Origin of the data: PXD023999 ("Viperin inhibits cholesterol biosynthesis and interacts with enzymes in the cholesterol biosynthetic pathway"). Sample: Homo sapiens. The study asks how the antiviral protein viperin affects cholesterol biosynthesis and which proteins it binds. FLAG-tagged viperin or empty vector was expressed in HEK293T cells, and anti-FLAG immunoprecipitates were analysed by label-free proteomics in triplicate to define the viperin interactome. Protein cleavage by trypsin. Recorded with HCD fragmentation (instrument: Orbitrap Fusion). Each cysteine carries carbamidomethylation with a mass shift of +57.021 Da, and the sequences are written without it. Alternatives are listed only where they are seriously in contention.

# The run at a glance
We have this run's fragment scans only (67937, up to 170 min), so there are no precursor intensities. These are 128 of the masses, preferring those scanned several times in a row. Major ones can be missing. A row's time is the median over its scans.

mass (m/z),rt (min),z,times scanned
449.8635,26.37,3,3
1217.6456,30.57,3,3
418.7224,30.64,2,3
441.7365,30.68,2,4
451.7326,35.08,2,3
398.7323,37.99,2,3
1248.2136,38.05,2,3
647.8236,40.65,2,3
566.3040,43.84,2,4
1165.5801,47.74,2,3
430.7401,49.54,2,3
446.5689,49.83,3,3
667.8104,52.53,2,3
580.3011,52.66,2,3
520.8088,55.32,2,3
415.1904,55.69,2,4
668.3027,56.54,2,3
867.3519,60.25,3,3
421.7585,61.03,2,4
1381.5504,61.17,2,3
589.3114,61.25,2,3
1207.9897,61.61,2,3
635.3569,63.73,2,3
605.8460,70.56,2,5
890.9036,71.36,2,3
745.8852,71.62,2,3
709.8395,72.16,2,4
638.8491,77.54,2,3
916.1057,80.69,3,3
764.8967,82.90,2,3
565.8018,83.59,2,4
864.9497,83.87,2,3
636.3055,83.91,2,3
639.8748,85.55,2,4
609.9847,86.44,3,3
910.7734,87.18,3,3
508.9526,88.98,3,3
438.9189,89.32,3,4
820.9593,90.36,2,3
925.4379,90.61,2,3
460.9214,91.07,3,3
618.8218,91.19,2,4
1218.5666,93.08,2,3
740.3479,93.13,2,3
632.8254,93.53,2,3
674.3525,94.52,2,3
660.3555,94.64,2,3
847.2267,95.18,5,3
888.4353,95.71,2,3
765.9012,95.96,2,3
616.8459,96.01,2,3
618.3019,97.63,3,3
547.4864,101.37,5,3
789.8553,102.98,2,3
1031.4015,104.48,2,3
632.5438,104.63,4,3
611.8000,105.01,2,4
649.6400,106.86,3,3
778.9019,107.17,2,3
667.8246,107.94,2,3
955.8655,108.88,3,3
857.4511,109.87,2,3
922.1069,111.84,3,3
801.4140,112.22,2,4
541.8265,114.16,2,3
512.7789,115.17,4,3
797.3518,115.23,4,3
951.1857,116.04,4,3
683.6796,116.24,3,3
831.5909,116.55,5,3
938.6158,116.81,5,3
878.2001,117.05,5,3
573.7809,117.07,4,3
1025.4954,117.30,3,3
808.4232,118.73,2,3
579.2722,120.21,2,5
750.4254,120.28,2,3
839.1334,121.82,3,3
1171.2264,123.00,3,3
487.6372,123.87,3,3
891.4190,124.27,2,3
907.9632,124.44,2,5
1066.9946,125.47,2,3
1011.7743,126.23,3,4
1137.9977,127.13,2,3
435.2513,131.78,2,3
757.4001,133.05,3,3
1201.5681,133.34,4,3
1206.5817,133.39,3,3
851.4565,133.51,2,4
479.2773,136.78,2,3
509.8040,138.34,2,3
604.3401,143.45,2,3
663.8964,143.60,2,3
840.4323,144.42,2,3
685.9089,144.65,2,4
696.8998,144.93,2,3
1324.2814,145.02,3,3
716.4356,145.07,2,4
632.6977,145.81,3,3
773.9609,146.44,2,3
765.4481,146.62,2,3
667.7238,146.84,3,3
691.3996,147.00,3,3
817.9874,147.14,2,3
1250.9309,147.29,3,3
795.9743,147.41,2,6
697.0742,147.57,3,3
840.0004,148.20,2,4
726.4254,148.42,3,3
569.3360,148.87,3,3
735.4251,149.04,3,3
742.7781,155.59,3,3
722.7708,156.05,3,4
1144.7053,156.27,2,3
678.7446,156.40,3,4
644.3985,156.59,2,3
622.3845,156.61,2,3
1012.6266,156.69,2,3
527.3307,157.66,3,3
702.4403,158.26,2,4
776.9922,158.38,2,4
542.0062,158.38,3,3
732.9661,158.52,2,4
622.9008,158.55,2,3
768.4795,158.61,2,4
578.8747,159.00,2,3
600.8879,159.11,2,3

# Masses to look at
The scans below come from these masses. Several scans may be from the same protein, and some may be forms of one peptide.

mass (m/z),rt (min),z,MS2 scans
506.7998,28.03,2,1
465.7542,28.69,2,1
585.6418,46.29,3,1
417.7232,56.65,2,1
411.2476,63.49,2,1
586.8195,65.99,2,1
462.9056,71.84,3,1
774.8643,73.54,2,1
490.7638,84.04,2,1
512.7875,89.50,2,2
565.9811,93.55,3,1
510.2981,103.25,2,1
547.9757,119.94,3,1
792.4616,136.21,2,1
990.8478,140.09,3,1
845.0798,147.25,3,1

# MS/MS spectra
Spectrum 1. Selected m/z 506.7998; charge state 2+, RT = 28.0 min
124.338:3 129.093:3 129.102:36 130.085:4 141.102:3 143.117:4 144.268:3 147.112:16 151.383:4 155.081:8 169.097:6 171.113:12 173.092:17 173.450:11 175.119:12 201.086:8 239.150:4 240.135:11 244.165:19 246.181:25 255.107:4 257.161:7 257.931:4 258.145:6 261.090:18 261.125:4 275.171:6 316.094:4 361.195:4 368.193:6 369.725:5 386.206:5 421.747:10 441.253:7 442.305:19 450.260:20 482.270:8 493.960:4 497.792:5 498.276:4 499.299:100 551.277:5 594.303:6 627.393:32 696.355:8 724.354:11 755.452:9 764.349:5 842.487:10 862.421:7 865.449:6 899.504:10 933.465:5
Putative IDs:
1) LGSQKPVQR	0.99
Source protein: Tonsoku-like protein (TONSL, Q96HA7)
Marked peaks: 175.119 = y1; 499.299 = y4; 627.393 = y5; 755.452 = y6; 842.487 = y7; 421.747 = y7++; 899.504 = y8; 450.260 = y8++; 171.113 = b2; 258.145 = b3; 386.206 = b4; 482.270 = y4-NH3; 441.253 = y8-H2O++; 240.135 = b3-H2O; 368.193 = b4-H2O; 143.117 = a2; 497.792 = prec-H2O++; 257.161 = internal QK

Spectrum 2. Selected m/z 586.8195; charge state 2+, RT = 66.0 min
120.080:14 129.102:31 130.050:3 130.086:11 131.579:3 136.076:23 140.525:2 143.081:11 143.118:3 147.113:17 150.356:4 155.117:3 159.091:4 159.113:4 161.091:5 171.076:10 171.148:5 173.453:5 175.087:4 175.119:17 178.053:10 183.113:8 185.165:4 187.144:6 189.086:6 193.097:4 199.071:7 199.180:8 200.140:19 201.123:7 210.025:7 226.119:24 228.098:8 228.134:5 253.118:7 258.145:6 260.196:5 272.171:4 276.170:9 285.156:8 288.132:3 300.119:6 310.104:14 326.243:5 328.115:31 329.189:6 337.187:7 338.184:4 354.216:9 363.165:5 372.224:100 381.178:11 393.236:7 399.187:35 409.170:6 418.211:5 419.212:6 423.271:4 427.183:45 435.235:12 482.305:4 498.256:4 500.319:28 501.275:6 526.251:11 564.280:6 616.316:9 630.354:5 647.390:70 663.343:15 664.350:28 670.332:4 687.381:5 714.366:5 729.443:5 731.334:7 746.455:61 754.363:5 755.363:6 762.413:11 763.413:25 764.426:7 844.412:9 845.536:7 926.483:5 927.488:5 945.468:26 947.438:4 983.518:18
Putative IDs:
1) (pyro)-QSEVVFKPQK	0.99
Source protein: Glycerol kinase 5 (GK5, Q6ZS86)
Marked peaks: 147.113 = y1; 372.224 = y3; 500.319 = y4; 647.390 = y5; 746.455 = y6; 845.536 = y7; 423.271 = y7++; 199.071 = b2; 328.115 = b3; 427.183 = b4; 526.251 = b5; 129.102 = y1-H2O; 130.086 = y1-NH3; 258.145 = y2-NH3; 354.216 = y3-H2O; 630.354 = y5-NH3; 310.104 = b3-H2O; 409.170 = b4-H2O; 171.076 = a2; 300.119 = a3; 399.187 = a4; 498.256 = a5; 226.119 = internal PQ; 276.170 = internal FK; 120.080 = imm F
Probably mixed in: NITLDDASAPR/2 at m/z 586.80, with 175.119 = y1; 228.134 = b2; 272.171 = y2; 501.275 = y5; 731.334 = y7; 844.412 = y8; 945.468 = y9

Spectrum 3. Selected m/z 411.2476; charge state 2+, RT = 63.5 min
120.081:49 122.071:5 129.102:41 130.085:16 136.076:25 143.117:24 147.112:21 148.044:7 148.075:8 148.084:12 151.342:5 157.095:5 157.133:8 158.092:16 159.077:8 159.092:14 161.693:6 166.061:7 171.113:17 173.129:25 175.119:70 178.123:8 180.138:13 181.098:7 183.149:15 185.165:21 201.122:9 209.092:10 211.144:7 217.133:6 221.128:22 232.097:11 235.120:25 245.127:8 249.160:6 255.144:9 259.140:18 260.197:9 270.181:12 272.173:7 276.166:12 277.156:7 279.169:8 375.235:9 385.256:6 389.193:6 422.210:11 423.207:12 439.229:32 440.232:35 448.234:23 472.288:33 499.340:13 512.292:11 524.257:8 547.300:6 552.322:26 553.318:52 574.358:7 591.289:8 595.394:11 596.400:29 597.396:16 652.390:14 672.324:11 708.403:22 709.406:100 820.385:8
Putative IDs:
1) LGVIYTR	0.99
Source protein: Saccharopine dehydrogenase-like oxidoreductase (SCCPDH, Q8NBX0)
Marked peaks: 175.119 = y1; 276.166 = y2; 439.229 = y3; 708.403 = y6; 171.113 = b2; 270.181 = b3; 158.092 = y1-NH3; 259.140 = y2-NH3; 143.117 = a2; 136.076 = imm Y

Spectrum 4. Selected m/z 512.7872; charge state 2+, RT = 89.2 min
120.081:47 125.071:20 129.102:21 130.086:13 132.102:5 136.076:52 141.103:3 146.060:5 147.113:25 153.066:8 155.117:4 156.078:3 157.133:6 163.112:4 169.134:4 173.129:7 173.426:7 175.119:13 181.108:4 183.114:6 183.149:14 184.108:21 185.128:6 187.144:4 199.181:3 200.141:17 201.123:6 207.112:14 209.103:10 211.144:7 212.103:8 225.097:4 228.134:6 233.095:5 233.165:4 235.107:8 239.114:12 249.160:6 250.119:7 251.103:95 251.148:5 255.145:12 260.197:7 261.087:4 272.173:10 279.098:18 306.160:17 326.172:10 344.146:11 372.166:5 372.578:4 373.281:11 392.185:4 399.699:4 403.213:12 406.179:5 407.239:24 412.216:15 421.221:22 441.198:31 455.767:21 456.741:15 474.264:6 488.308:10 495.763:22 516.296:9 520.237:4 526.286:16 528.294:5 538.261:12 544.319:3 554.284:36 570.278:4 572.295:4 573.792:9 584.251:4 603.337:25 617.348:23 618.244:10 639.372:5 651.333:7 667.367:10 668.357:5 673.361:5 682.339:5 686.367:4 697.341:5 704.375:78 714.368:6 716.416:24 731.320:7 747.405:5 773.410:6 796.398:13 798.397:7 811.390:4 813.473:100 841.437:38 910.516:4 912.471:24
Putative IDs:
1) NPPIDDLIK	0.99
Source protein: Importin subunit alpha-4 (KPNA3, O00505) (or a close relative)
Marked peaks: 147.113 = y1; 260.197 = y2; 373.281 = y3; 488.308 = y4; 603.337 = y5; 716.416 = y6; 813.473 = y7; 407.239 = y7++; 910.516 = y8; 455.767 = y8++; 212.103 = b2; 129.102 = y1-H2O; 130.086 = y1-NH3; 520.237 = b5-NH3; 184.108 = a2; 326.172 = internal PID; 344.146 = internal IDD; 441.198 = internal PIDD; 554.284 = internal PIDDL; 651.333 = internal PPIDDL; 667.367 = internal PIDDLI
Probably mixed in: DYIAYAHSTIMPR/3 at m/z 513.25, with 175.119 = y1; 272.173 = y2; 279.098 = b2; 403.213 = y3; 516.296 = y4; 617.348 = y5; 704.375 = y6; 841.437 = y7; 912.471 = y8

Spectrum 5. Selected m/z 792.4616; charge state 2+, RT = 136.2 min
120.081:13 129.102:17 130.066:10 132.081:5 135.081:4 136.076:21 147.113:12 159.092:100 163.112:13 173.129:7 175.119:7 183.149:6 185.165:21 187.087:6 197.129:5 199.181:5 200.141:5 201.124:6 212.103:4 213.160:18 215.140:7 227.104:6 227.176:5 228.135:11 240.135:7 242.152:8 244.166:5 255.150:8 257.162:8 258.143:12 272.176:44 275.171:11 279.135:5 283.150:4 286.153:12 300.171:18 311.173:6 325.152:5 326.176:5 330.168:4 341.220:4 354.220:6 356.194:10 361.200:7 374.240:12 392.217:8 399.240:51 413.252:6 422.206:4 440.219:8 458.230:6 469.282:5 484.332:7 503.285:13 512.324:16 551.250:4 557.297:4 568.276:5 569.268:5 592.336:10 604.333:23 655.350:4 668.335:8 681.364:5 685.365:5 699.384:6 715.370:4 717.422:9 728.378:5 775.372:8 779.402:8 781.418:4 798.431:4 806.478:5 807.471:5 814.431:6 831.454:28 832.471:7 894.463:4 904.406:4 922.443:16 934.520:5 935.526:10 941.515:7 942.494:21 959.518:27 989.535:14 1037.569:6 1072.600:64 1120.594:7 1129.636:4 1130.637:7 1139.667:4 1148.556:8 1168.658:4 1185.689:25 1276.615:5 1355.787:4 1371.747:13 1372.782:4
Putative IDs:
1) LVWILQNLTEVQK	0.99
Source protein: Glycerol kinase 5 (GK5, Q6ZS86)
Marked peaks: 147.113 = y1; 275.171 = y2; 374.240 = y3; 503.285 = y4; 604.333 = y5; 717.422 = y6; 831.454 = y7; 959.518 = y8; 1072.600 = y9; 1185.689 = y10; 1371.747 = y11; 213.160 = b2; 399.240 = b3; 512.324 = b4; 129.102 = y1-H2O; 257.162 = y2-H2O; 258.143 = y2-NH3; 814.431 = y7-NH3; 941.515 = y8-H2O; 942.494 = y8-NH3; 1168.658 = y10-NH3; 185.165 = a2; 484.332 = a4; 197.129 = internal LT-H2O; 199.181 = internal IL-CO; 200.141 = internal NL-CO; 215.140 = internal LT; 227.176 = internal IL; 228.135 = internal NL; 242.152 = internal LQ; 272.176 = internal WI-CO; 286.153 = internal VW; 300.171 = internal WI; 330.168 = internal TEV; 356.194 = internal LQN; 413.252 = internal WIL; 159.092 = imm W

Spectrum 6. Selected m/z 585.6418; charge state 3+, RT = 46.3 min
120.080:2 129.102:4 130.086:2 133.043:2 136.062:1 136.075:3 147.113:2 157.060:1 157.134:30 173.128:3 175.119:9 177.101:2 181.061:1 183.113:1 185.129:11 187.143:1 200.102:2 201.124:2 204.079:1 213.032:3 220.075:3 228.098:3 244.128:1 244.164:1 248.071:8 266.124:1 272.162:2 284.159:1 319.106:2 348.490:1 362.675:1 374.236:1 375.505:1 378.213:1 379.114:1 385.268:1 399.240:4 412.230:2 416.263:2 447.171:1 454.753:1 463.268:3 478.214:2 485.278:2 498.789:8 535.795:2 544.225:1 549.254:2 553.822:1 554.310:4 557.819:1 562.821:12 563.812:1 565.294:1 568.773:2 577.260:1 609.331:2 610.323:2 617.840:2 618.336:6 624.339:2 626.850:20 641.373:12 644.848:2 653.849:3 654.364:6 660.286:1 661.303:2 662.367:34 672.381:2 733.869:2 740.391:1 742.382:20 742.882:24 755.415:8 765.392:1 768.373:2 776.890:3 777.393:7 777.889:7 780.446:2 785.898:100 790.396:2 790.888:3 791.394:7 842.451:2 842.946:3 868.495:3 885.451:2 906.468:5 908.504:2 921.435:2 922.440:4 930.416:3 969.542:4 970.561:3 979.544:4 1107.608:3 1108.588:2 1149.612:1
Putative IDs:
1) ALSCAQQAQRPQLQR	0.99
Source protein: Tonsoku-like protein (TONSL, Q96HA7)
Marked peaks: 175.119 = y1; 416.263 = y3; 641.373 = y5; 399.240 = y6++; 463.268 = y7++; 498.789 = y8++; 562.821 = y9++; 626.850 = y10++; 662.367 = y11++; 742.382 = y12++; 785.898 = y13++; 842.451 = y14++; 185.129 = b2; 272.162 = b3; 624.339 = y5-NH3; 780.446 = y6-NH3; 908.504 = y7-NH3; 454.753 = y7-NH3++; 979.544 = y8-NH3; 1107.608 = y9-NH3; 554.310 = y9-NH3++; 618.336 = y10-NH3++; 653.849 = y11-NH3++; 733.869 = y12-NH3++; 776.890 = y13-H2O++; 777.393 = y13-NH3++; 549.254 = b10-NH3++; 157.134 = a2; 244.164 = a3; 173.128 = internal LS-CO; 183.113 = internal LS-H2O; 200.102 = internal AQ; 201.124 = internal LS; 220.075 = internal SC-CO; 248.071 = internal SC; 319.106 = internal SCA; 133.043 = imm C(cam); 742.882 = y12++ isotope; 777.889 = y13-NH3++ isotope; 842.946 = y14++ isotope

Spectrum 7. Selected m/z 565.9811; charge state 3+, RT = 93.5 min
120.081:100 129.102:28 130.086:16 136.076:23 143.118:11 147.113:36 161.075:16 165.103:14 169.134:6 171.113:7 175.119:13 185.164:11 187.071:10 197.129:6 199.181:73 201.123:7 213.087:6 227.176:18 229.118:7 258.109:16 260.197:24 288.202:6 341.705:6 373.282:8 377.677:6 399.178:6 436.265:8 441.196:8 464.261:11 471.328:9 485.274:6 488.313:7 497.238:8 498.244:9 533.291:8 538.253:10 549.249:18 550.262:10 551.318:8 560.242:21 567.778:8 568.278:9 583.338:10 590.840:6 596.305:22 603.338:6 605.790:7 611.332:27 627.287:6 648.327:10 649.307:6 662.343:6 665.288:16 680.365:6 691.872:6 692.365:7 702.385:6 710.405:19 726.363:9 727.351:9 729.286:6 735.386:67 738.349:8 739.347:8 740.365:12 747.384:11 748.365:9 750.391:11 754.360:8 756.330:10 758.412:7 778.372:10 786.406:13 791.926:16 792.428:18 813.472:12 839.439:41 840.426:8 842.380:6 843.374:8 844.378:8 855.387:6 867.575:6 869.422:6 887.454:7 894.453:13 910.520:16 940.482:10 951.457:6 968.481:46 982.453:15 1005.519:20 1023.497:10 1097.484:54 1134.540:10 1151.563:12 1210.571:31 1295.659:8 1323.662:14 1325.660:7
Compared with scan 4, this peptide measures about 671.36 Da heavier. Recurring here: scan 4's y1, y2, y3, y4, y5, y7 and y8.
Putative IDs:
1) LLSSDRNPPIDDLIK	0.99
Source protein: Importin subunit alpha-4 (KPNA3, O00505) (or a close relative)
Marked peaks: 147.113 = y1; 260.197 = y2; 373.282 = y3; 488.313 = y4; 603.338 = y5; 813.472 = y7; 910.520 = y8; 590.840 = y10++; 691.872 = y12++; 735.386 = y13++; 791.926 = y14++; 227.176 = b2; 786.406 = b7; 1323.662 = b12; 662.343 = b12++; 129.102 = y1-H2O; 130.086 = y1-NH3; 596.305 = b11-NH3++; 199.181 = a2; 1295.659 = a12; 441.196 = internal PIDD; 538.253 = internal PPIDD; 792.428 = y14++ isotope

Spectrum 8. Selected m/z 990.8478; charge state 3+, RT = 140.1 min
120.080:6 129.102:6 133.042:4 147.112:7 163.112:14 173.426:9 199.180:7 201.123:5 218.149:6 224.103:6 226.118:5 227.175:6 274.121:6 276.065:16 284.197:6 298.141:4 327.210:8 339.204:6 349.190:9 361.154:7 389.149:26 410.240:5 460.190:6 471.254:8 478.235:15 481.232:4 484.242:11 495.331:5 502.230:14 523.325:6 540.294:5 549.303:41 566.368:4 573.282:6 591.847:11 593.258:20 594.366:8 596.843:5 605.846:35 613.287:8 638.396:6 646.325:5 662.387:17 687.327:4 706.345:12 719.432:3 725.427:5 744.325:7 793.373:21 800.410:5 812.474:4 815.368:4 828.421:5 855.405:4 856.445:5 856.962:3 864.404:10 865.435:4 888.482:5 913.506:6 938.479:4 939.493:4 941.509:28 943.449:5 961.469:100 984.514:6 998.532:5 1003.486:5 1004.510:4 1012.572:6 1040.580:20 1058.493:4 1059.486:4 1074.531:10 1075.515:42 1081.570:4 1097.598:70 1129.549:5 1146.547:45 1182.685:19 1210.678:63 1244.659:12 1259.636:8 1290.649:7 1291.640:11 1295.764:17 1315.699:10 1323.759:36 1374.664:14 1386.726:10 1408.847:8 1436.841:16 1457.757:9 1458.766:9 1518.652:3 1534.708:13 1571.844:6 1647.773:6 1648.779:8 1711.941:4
Putative IDs:
1) LGRPTLSSEVGIIICDIANPASLDEMAK	0.99
Source protein: Saccharopine dehydrogenase-like oxidoreductase (SCCPDH, Q8NBX0)
Marked peaks: 147.112 = y1; 218.149 = y2; 349.190 = y3; 478.235 = y4; 593.258 = y5; 706.345 = y6; 793.373 = y7; 864.404 = y8; 961.469 = y9; 481.232 = y9++; 1075.515 = y10; 1146.547 = y11; 1259.636 = y12; 1374.664 = y13; 1534.708 = y14; 1647.773 = y15; 327.210 = b3; 638.396 = b6; 725.427 = b7; 812.474 = b8; 941.509 = b9; 471.254 = b9++; 1040.580 = b10; 1097.598 = b11; 549.303 = b11++; 1210.678 = b12; 605.846 = b12++; 1323.759 = b13; 662.387 = b13++; 1436.841 = b14; 856.445 = b16++; 129.102 = y1-H2O; 201.123 = y2-NH3; 943.449 = y9-H2O; 1058.493 = y10-NH3; 815.368 = y15-H2O++; 540.294 = b11-H2O++; 596.843 = b12-H2O++; 939.493 = b18-H2O++; 913.506 = a9; 1182.685 = a12; 1295.764 = a13; 1408.847 = a14; 199.180 = internal II-CO; 227.175 = internal II; 274.121 = internal IC; 276.065 = internal CD; 284.197 = internal GII; 389.149 = internal ICD; 460.190 = internal CDIA; 484.242 = internal PASLD; 502.230 = internal IICD; 613.287 = internal PASLDE; 133.042 = imm C(cam); 1648.779 = y15 isotope

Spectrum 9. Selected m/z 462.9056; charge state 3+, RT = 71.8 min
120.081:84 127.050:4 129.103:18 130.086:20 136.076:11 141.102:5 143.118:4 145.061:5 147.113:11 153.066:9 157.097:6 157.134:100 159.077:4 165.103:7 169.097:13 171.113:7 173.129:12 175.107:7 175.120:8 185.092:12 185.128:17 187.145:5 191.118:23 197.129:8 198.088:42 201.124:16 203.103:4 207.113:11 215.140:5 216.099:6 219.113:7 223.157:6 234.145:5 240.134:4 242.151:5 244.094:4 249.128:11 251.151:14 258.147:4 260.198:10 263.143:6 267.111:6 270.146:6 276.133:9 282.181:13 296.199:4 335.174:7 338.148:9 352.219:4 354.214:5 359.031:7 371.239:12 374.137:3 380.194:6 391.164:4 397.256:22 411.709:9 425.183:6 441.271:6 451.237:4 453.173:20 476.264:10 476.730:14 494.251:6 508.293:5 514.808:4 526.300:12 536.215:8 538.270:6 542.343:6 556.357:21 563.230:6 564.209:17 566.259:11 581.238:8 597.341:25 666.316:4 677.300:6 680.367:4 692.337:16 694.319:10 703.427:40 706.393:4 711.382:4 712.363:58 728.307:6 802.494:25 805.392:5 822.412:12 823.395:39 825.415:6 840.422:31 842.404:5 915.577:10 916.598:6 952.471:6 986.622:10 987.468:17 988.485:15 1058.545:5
Putative IDs:
1) ALGSAFQDAEHLK	0.99
Source protein: Tonsoku-like protein (TONSL, Q96HA7)
Marked peaks: 147.113 = y1; 260.198 = y2; 397.256 = y3; 526.300 = y4; 597.341 = y5; 712.363 = y6; 840.422 = y7; 494.251 = y8++; 1058.545 = y9; 185.128 = b2; 242.151 = b3; 129.103 = y1-H2O; 130.086 = y1-NH3; 508.293 = y4-H2O; 822.412 = y7-H2O; 823.395 = y7-NH3; 411.709 = y7-H2O++; 157.134 = a2; 198.088 = internal GSA-H2O; 216.099 = internal GSA; 240.134 = internal LGS-H2O; 258.147 = internal LGS; 338.148 = internal AEH; 380.194 = internal EHL; 391.164 = internal FQD; 453.173 = internal DAEH; 120.081 = imm F

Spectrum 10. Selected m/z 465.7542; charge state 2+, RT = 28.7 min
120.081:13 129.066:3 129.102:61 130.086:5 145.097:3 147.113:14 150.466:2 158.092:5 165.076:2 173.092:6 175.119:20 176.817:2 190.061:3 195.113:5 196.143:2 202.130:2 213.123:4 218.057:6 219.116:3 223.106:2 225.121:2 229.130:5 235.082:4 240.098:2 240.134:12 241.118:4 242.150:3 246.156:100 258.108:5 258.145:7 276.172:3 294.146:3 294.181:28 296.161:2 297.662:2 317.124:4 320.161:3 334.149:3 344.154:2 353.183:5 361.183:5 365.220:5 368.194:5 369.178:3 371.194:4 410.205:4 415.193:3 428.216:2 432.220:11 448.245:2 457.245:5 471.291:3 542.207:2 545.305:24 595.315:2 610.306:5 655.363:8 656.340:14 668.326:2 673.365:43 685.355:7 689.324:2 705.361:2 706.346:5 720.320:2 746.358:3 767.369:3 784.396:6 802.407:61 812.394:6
Putative IDs:
1) KEQLADAR	0.99
Source protein: DNA topoisomerase 1 (TOP1, P11387)
Marked peaks: 175.119 = y1; 246.156 = y2; 361.183 = y3; 432.220 = y4; 545.305 = y5; 673.365 = y6; 802.407 = y7; 258.145 = b2; 685.355 = b6; 158.092 = y1-NH3; 229.130 = y2-NH3; 344.154 = y3-NH3; 415.193 = y4-NH3; 656.340 = y6-NH3; 784.396 = y7-H2O; 240.134 = b2-H2O; 241.118 = b2-NH3; 368.194 = b3-H2O; 369.178 = b3-NH3; 668.326 = b6-NH3; 457.245 = prec-NH3++; 240.098 = internal EQ-H2O; 242.150 = internal QL; 258.108 = internal EQ; 353.183 = internal EQL-H2O; 371.194 = internal EQL; 428.216 = internal QLAD

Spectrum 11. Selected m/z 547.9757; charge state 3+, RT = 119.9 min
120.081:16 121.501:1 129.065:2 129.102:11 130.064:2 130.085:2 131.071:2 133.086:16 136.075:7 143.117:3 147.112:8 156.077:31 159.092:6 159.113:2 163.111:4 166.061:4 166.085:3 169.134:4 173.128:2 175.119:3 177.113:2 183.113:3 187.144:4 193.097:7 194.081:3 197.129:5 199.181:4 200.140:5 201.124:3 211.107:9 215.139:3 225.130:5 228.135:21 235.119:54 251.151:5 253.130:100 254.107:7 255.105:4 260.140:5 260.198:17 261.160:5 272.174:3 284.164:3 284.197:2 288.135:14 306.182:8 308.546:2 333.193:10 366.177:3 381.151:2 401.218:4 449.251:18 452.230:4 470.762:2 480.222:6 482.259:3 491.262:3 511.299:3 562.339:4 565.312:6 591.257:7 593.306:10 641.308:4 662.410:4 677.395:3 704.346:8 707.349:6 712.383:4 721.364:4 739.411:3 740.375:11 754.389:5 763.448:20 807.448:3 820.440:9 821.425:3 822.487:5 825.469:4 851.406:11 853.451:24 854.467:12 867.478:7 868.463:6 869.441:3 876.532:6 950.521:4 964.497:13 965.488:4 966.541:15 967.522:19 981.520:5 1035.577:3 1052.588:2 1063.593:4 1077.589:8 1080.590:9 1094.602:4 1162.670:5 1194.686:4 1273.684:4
Putative IDs:
1) VQVQDHLFLIPVPH	0.99
Source protein: Tonsoku-like protein (TONSL, Q96HA7)
Marked peaks: 156.077 = y1; 253.130 = y2; 449.251 = y4; 225.130 = y4++; 562.339 = y5; 822.487 = y7; 228.135 = b2; 707.349 = b6; 820.440 = b7; 1080.590 = b9; 235.119 = y2-H2O; 211.107 = b2-NH3; 200.140 = a2; 1052.588 = a9; 366.177 = internal DHL; 381.151 = internal QDH; 480.222 = internal VQDH; 120.081 = imm F

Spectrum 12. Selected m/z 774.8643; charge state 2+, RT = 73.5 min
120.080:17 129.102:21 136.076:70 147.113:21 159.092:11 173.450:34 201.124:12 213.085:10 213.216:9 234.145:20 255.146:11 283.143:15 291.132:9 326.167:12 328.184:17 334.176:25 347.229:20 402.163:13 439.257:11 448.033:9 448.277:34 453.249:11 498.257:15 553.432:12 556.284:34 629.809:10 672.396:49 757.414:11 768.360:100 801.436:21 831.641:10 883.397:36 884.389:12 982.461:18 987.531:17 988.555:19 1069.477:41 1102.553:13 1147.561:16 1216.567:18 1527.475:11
Putative IDs:
1) SGEQCSVEPDLISK	0.99
Source protein: Integrator complex subunit 1 (INTS1, Q8N201)
Marked peaks: 147.113 = y1; 234.145 = y2; 347.229 = y3; 672.396 = y6; 801.436 = y7; 987.531 = y9; 1147.561 = y10; 402.163 = b4; 129.102 = y1-H2O; 629.809 = y11-NH3++; 439.257 = internal PDLI
Probably mixed in: LGYFSVDPDSHQGK/2 at m/z 775.37, with 334.176 = b3; 556.284 = y5; 768.360 = y7; 982.461 = y9

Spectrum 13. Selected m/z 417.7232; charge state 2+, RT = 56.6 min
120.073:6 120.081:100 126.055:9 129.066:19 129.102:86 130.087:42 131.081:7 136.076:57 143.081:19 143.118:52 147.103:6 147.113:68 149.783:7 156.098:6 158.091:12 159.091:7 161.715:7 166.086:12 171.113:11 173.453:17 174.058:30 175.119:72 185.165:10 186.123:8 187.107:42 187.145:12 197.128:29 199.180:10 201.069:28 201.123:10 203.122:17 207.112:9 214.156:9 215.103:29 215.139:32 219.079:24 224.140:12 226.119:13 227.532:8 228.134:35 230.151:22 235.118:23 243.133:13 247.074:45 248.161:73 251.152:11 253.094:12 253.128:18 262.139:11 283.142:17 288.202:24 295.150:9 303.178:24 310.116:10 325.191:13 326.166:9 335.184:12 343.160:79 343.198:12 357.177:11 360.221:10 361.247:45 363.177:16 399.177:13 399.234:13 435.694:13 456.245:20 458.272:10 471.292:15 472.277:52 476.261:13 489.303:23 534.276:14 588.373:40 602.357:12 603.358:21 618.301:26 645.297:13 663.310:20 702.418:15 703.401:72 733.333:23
Putative IDs:
1) MDVQLTK	0.99
Source protein: Intermembrane lipid transfer protein VPS13C (VPS13C, Q709C8)
Marked peaks: 147.113 = y1; 248.161 = y2; 361.247 = y3; 489.303 = y4; 588.373 = y5; 703.401 = y6; 247.074 = b2; 129.102 = y1-H2O; 130.087 = y1-NH3; 230.151 = y2-H2O; 471.292 = y4-H2O; 472.277 = y4-NH3; 343.198 = y6-H2O++; 219.079 = a2; 343.160 = internal DVQ; 456.245 = internal DVQL

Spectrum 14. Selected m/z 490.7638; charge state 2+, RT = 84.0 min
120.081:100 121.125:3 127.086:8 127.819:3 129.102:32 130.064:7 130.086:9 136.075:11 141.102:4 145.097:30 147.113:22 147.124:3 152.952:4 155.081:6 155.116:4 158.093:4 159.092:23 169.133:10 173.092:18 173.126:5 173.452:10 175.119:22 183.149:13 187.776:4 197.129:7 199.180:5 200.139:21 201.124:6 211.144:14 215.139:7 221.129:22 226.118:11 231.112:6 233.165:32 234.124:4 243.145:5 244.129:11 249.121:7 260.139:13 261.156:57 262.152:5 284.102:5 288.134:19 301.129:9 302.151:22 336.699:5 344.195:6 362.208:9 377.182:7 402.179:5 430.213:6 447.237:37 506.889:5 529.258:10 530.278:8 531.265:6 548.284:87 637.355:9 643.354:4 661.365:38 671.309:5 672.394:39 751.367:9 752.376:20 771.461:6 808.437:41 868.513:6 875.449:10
Putative IDs:
1) ATFITWNK	0.99
Source protein: Glycerol kinase 5 (GK5, Q6ZS86)
Marked peaks: 147.113 = y1; 261.156 = y2; 447.237 = y3; 548.284 = y4; 661.365 = y5; 808.437 = y6; 173.092 = b2; 129.102 = y1-H2O; 130.086 = y1-NH3; 243.145 = y2-H2O; 244.129 = y2-NH3; 430.213 = y3-NH3; 530.278 = y4-H2O; 643.354 = y5-H2O; 155.081 = b2-H2O; 302.151 = b3-H2O; 145.097 = a2; 197.129 = internal IT-H2O; 215.139 = internal IT; 260.139 = internal TW-CO; 288.134 = internal TW; 301.129 = internal WN; 362.208 = internal TFI; 402.179 = internal TWN; 120.081 = imm F; 159.092 = imm W

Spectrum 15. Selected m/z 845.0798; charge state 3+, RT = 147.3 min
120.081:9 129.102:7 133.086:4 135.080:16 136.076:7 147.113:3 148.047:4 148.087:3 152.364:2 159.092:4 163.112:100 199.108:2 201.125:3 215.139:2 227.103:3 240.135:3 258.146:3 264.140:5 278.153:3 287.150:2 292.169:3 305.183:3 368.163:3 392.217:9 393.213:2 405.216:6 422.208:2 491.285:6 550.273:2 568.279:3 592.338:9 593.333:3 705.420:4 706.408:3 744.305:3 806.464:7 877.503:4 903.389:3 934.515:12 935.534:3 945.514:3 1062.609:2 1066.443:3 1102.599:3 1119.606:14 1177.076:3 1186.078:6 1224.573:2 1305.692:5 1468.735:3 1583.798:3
Putative IDs: unknown

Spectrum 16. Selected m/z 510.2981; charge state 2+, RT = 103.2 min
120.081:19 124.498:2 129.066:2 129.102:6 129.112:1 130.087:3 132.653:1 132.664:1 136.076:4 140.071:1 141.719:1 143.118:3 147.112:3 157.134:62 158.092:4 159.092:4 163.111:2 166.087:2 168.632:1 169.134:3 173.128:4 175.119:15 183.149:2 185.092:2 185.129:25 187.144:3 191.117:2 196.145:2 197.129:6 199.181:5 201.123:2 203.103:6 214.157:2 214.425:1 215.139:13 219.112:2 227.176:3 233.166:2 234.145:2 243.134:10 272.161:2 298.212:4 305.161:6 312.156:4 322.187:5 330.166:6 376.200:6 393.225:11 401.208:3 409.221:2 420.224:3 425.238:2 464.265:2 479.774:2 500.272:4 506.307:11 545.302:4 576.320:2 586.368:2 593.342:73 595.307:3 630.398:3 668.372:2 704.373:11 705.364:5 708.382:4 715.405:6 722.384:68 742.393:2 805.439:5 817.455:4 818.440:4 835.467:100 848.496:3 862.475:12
Putative IDs:
1) AILESIAFR	0.99
Source protein: Glycerol kinase 5 (GK5, Q6ZS86)
Marked peaks: 175.119 = y1; 322.187 = y2; 393.225 = y3; 506.307 = y4; 593.342 = y5; 722.384 = y6; 835.467 = y7; 185.129 = b2; 298.212 = b3; 158.092 = y1-NH3; 305.161 = y2-NH3; 376.200 = y3-NH3; 576.320 = y5-NH3; 704.373 = y6-H2O; 817.455 = y7-H2O; 818.440 = y7-NH3; 157.134 = a2; 173.128 = internal SI-CO; 191.117 = internal AF-CO; 199.181 = internal IL-CO; 201.123 = internal SI; 215.139 = internal LE-CO; 219.112 = internal AF; 227.176 = internal IL; 243.134 = internal LE; 272.161 = internal SIA; 312.156 = internal LES-H2O; 330.166 = internal LES; 120.081 = imm F; 129.112 = imm R

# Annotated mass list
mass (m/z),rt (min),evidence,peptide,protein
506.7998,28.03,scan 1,LGSQKPVQR,TONSL
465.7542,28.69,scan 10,KEQLADAR,TOP1
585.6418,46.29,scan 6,ALSCAQQAQRPQLQR,TONSL
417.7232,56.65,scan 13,MDVQLTK,VPS13C
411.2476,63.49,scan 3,LGVIYTR,SCCPDH
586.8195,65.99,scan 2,(pyro)-QSEVVFKPQK,GK5
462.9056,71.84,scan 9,ALGSAFQDAEHLK,TONSL
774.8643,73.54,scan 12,SGEQCSVEPDLISK,INTS1
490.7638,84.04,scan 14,ATFITWNK,GK5
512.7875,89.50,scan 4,NPPIDDLIK,KPNA3 (or a close relative)
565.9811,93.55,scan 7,LLSSDRNPPIDDLIK,KPNA3 (or a close relative)
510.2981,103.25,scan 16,AILESIAFR,GK5
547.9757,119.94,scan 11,VQVQDHLFLIPVPH,TONSL
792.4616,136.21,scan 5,LVWILQNLTEVQK,GK5
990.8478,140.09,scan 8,LGRPTLSSEVGIIICDIANPASLDEMAK,SCCPDH
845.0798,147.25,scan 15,unknown,-

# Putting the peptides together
- Scans 1, 6, 9 and 11: 4 peptides of Tonsoku-like protein (TONSL, Q96HA7). These scans cover residues 271-279, 417-431, 937-950 and 1180-1192 of its 1378 residues.
- Scans 2, 5, 14 and 16: 4 peptides of Glycerol kinase 5 (GK5, Q6ZS86). These scans cover residues 99-106, 172-184, 408-416 and 494-503 of its 529 residues.
- Scans 3 and 8: 2 peptides of Saccharopine dehydrogenase-like oxidoreductase (SCCPDH, Q8NBX0). These scans cover residues 63-90 and 161-167 of its 429 residues.
- Scans 4 and 7: 2 peptides of Importin subunit alpha-4 (KPNA3, O00505). These scans cover residues 98-112 of its 521 residues. Each could also come from a close relative.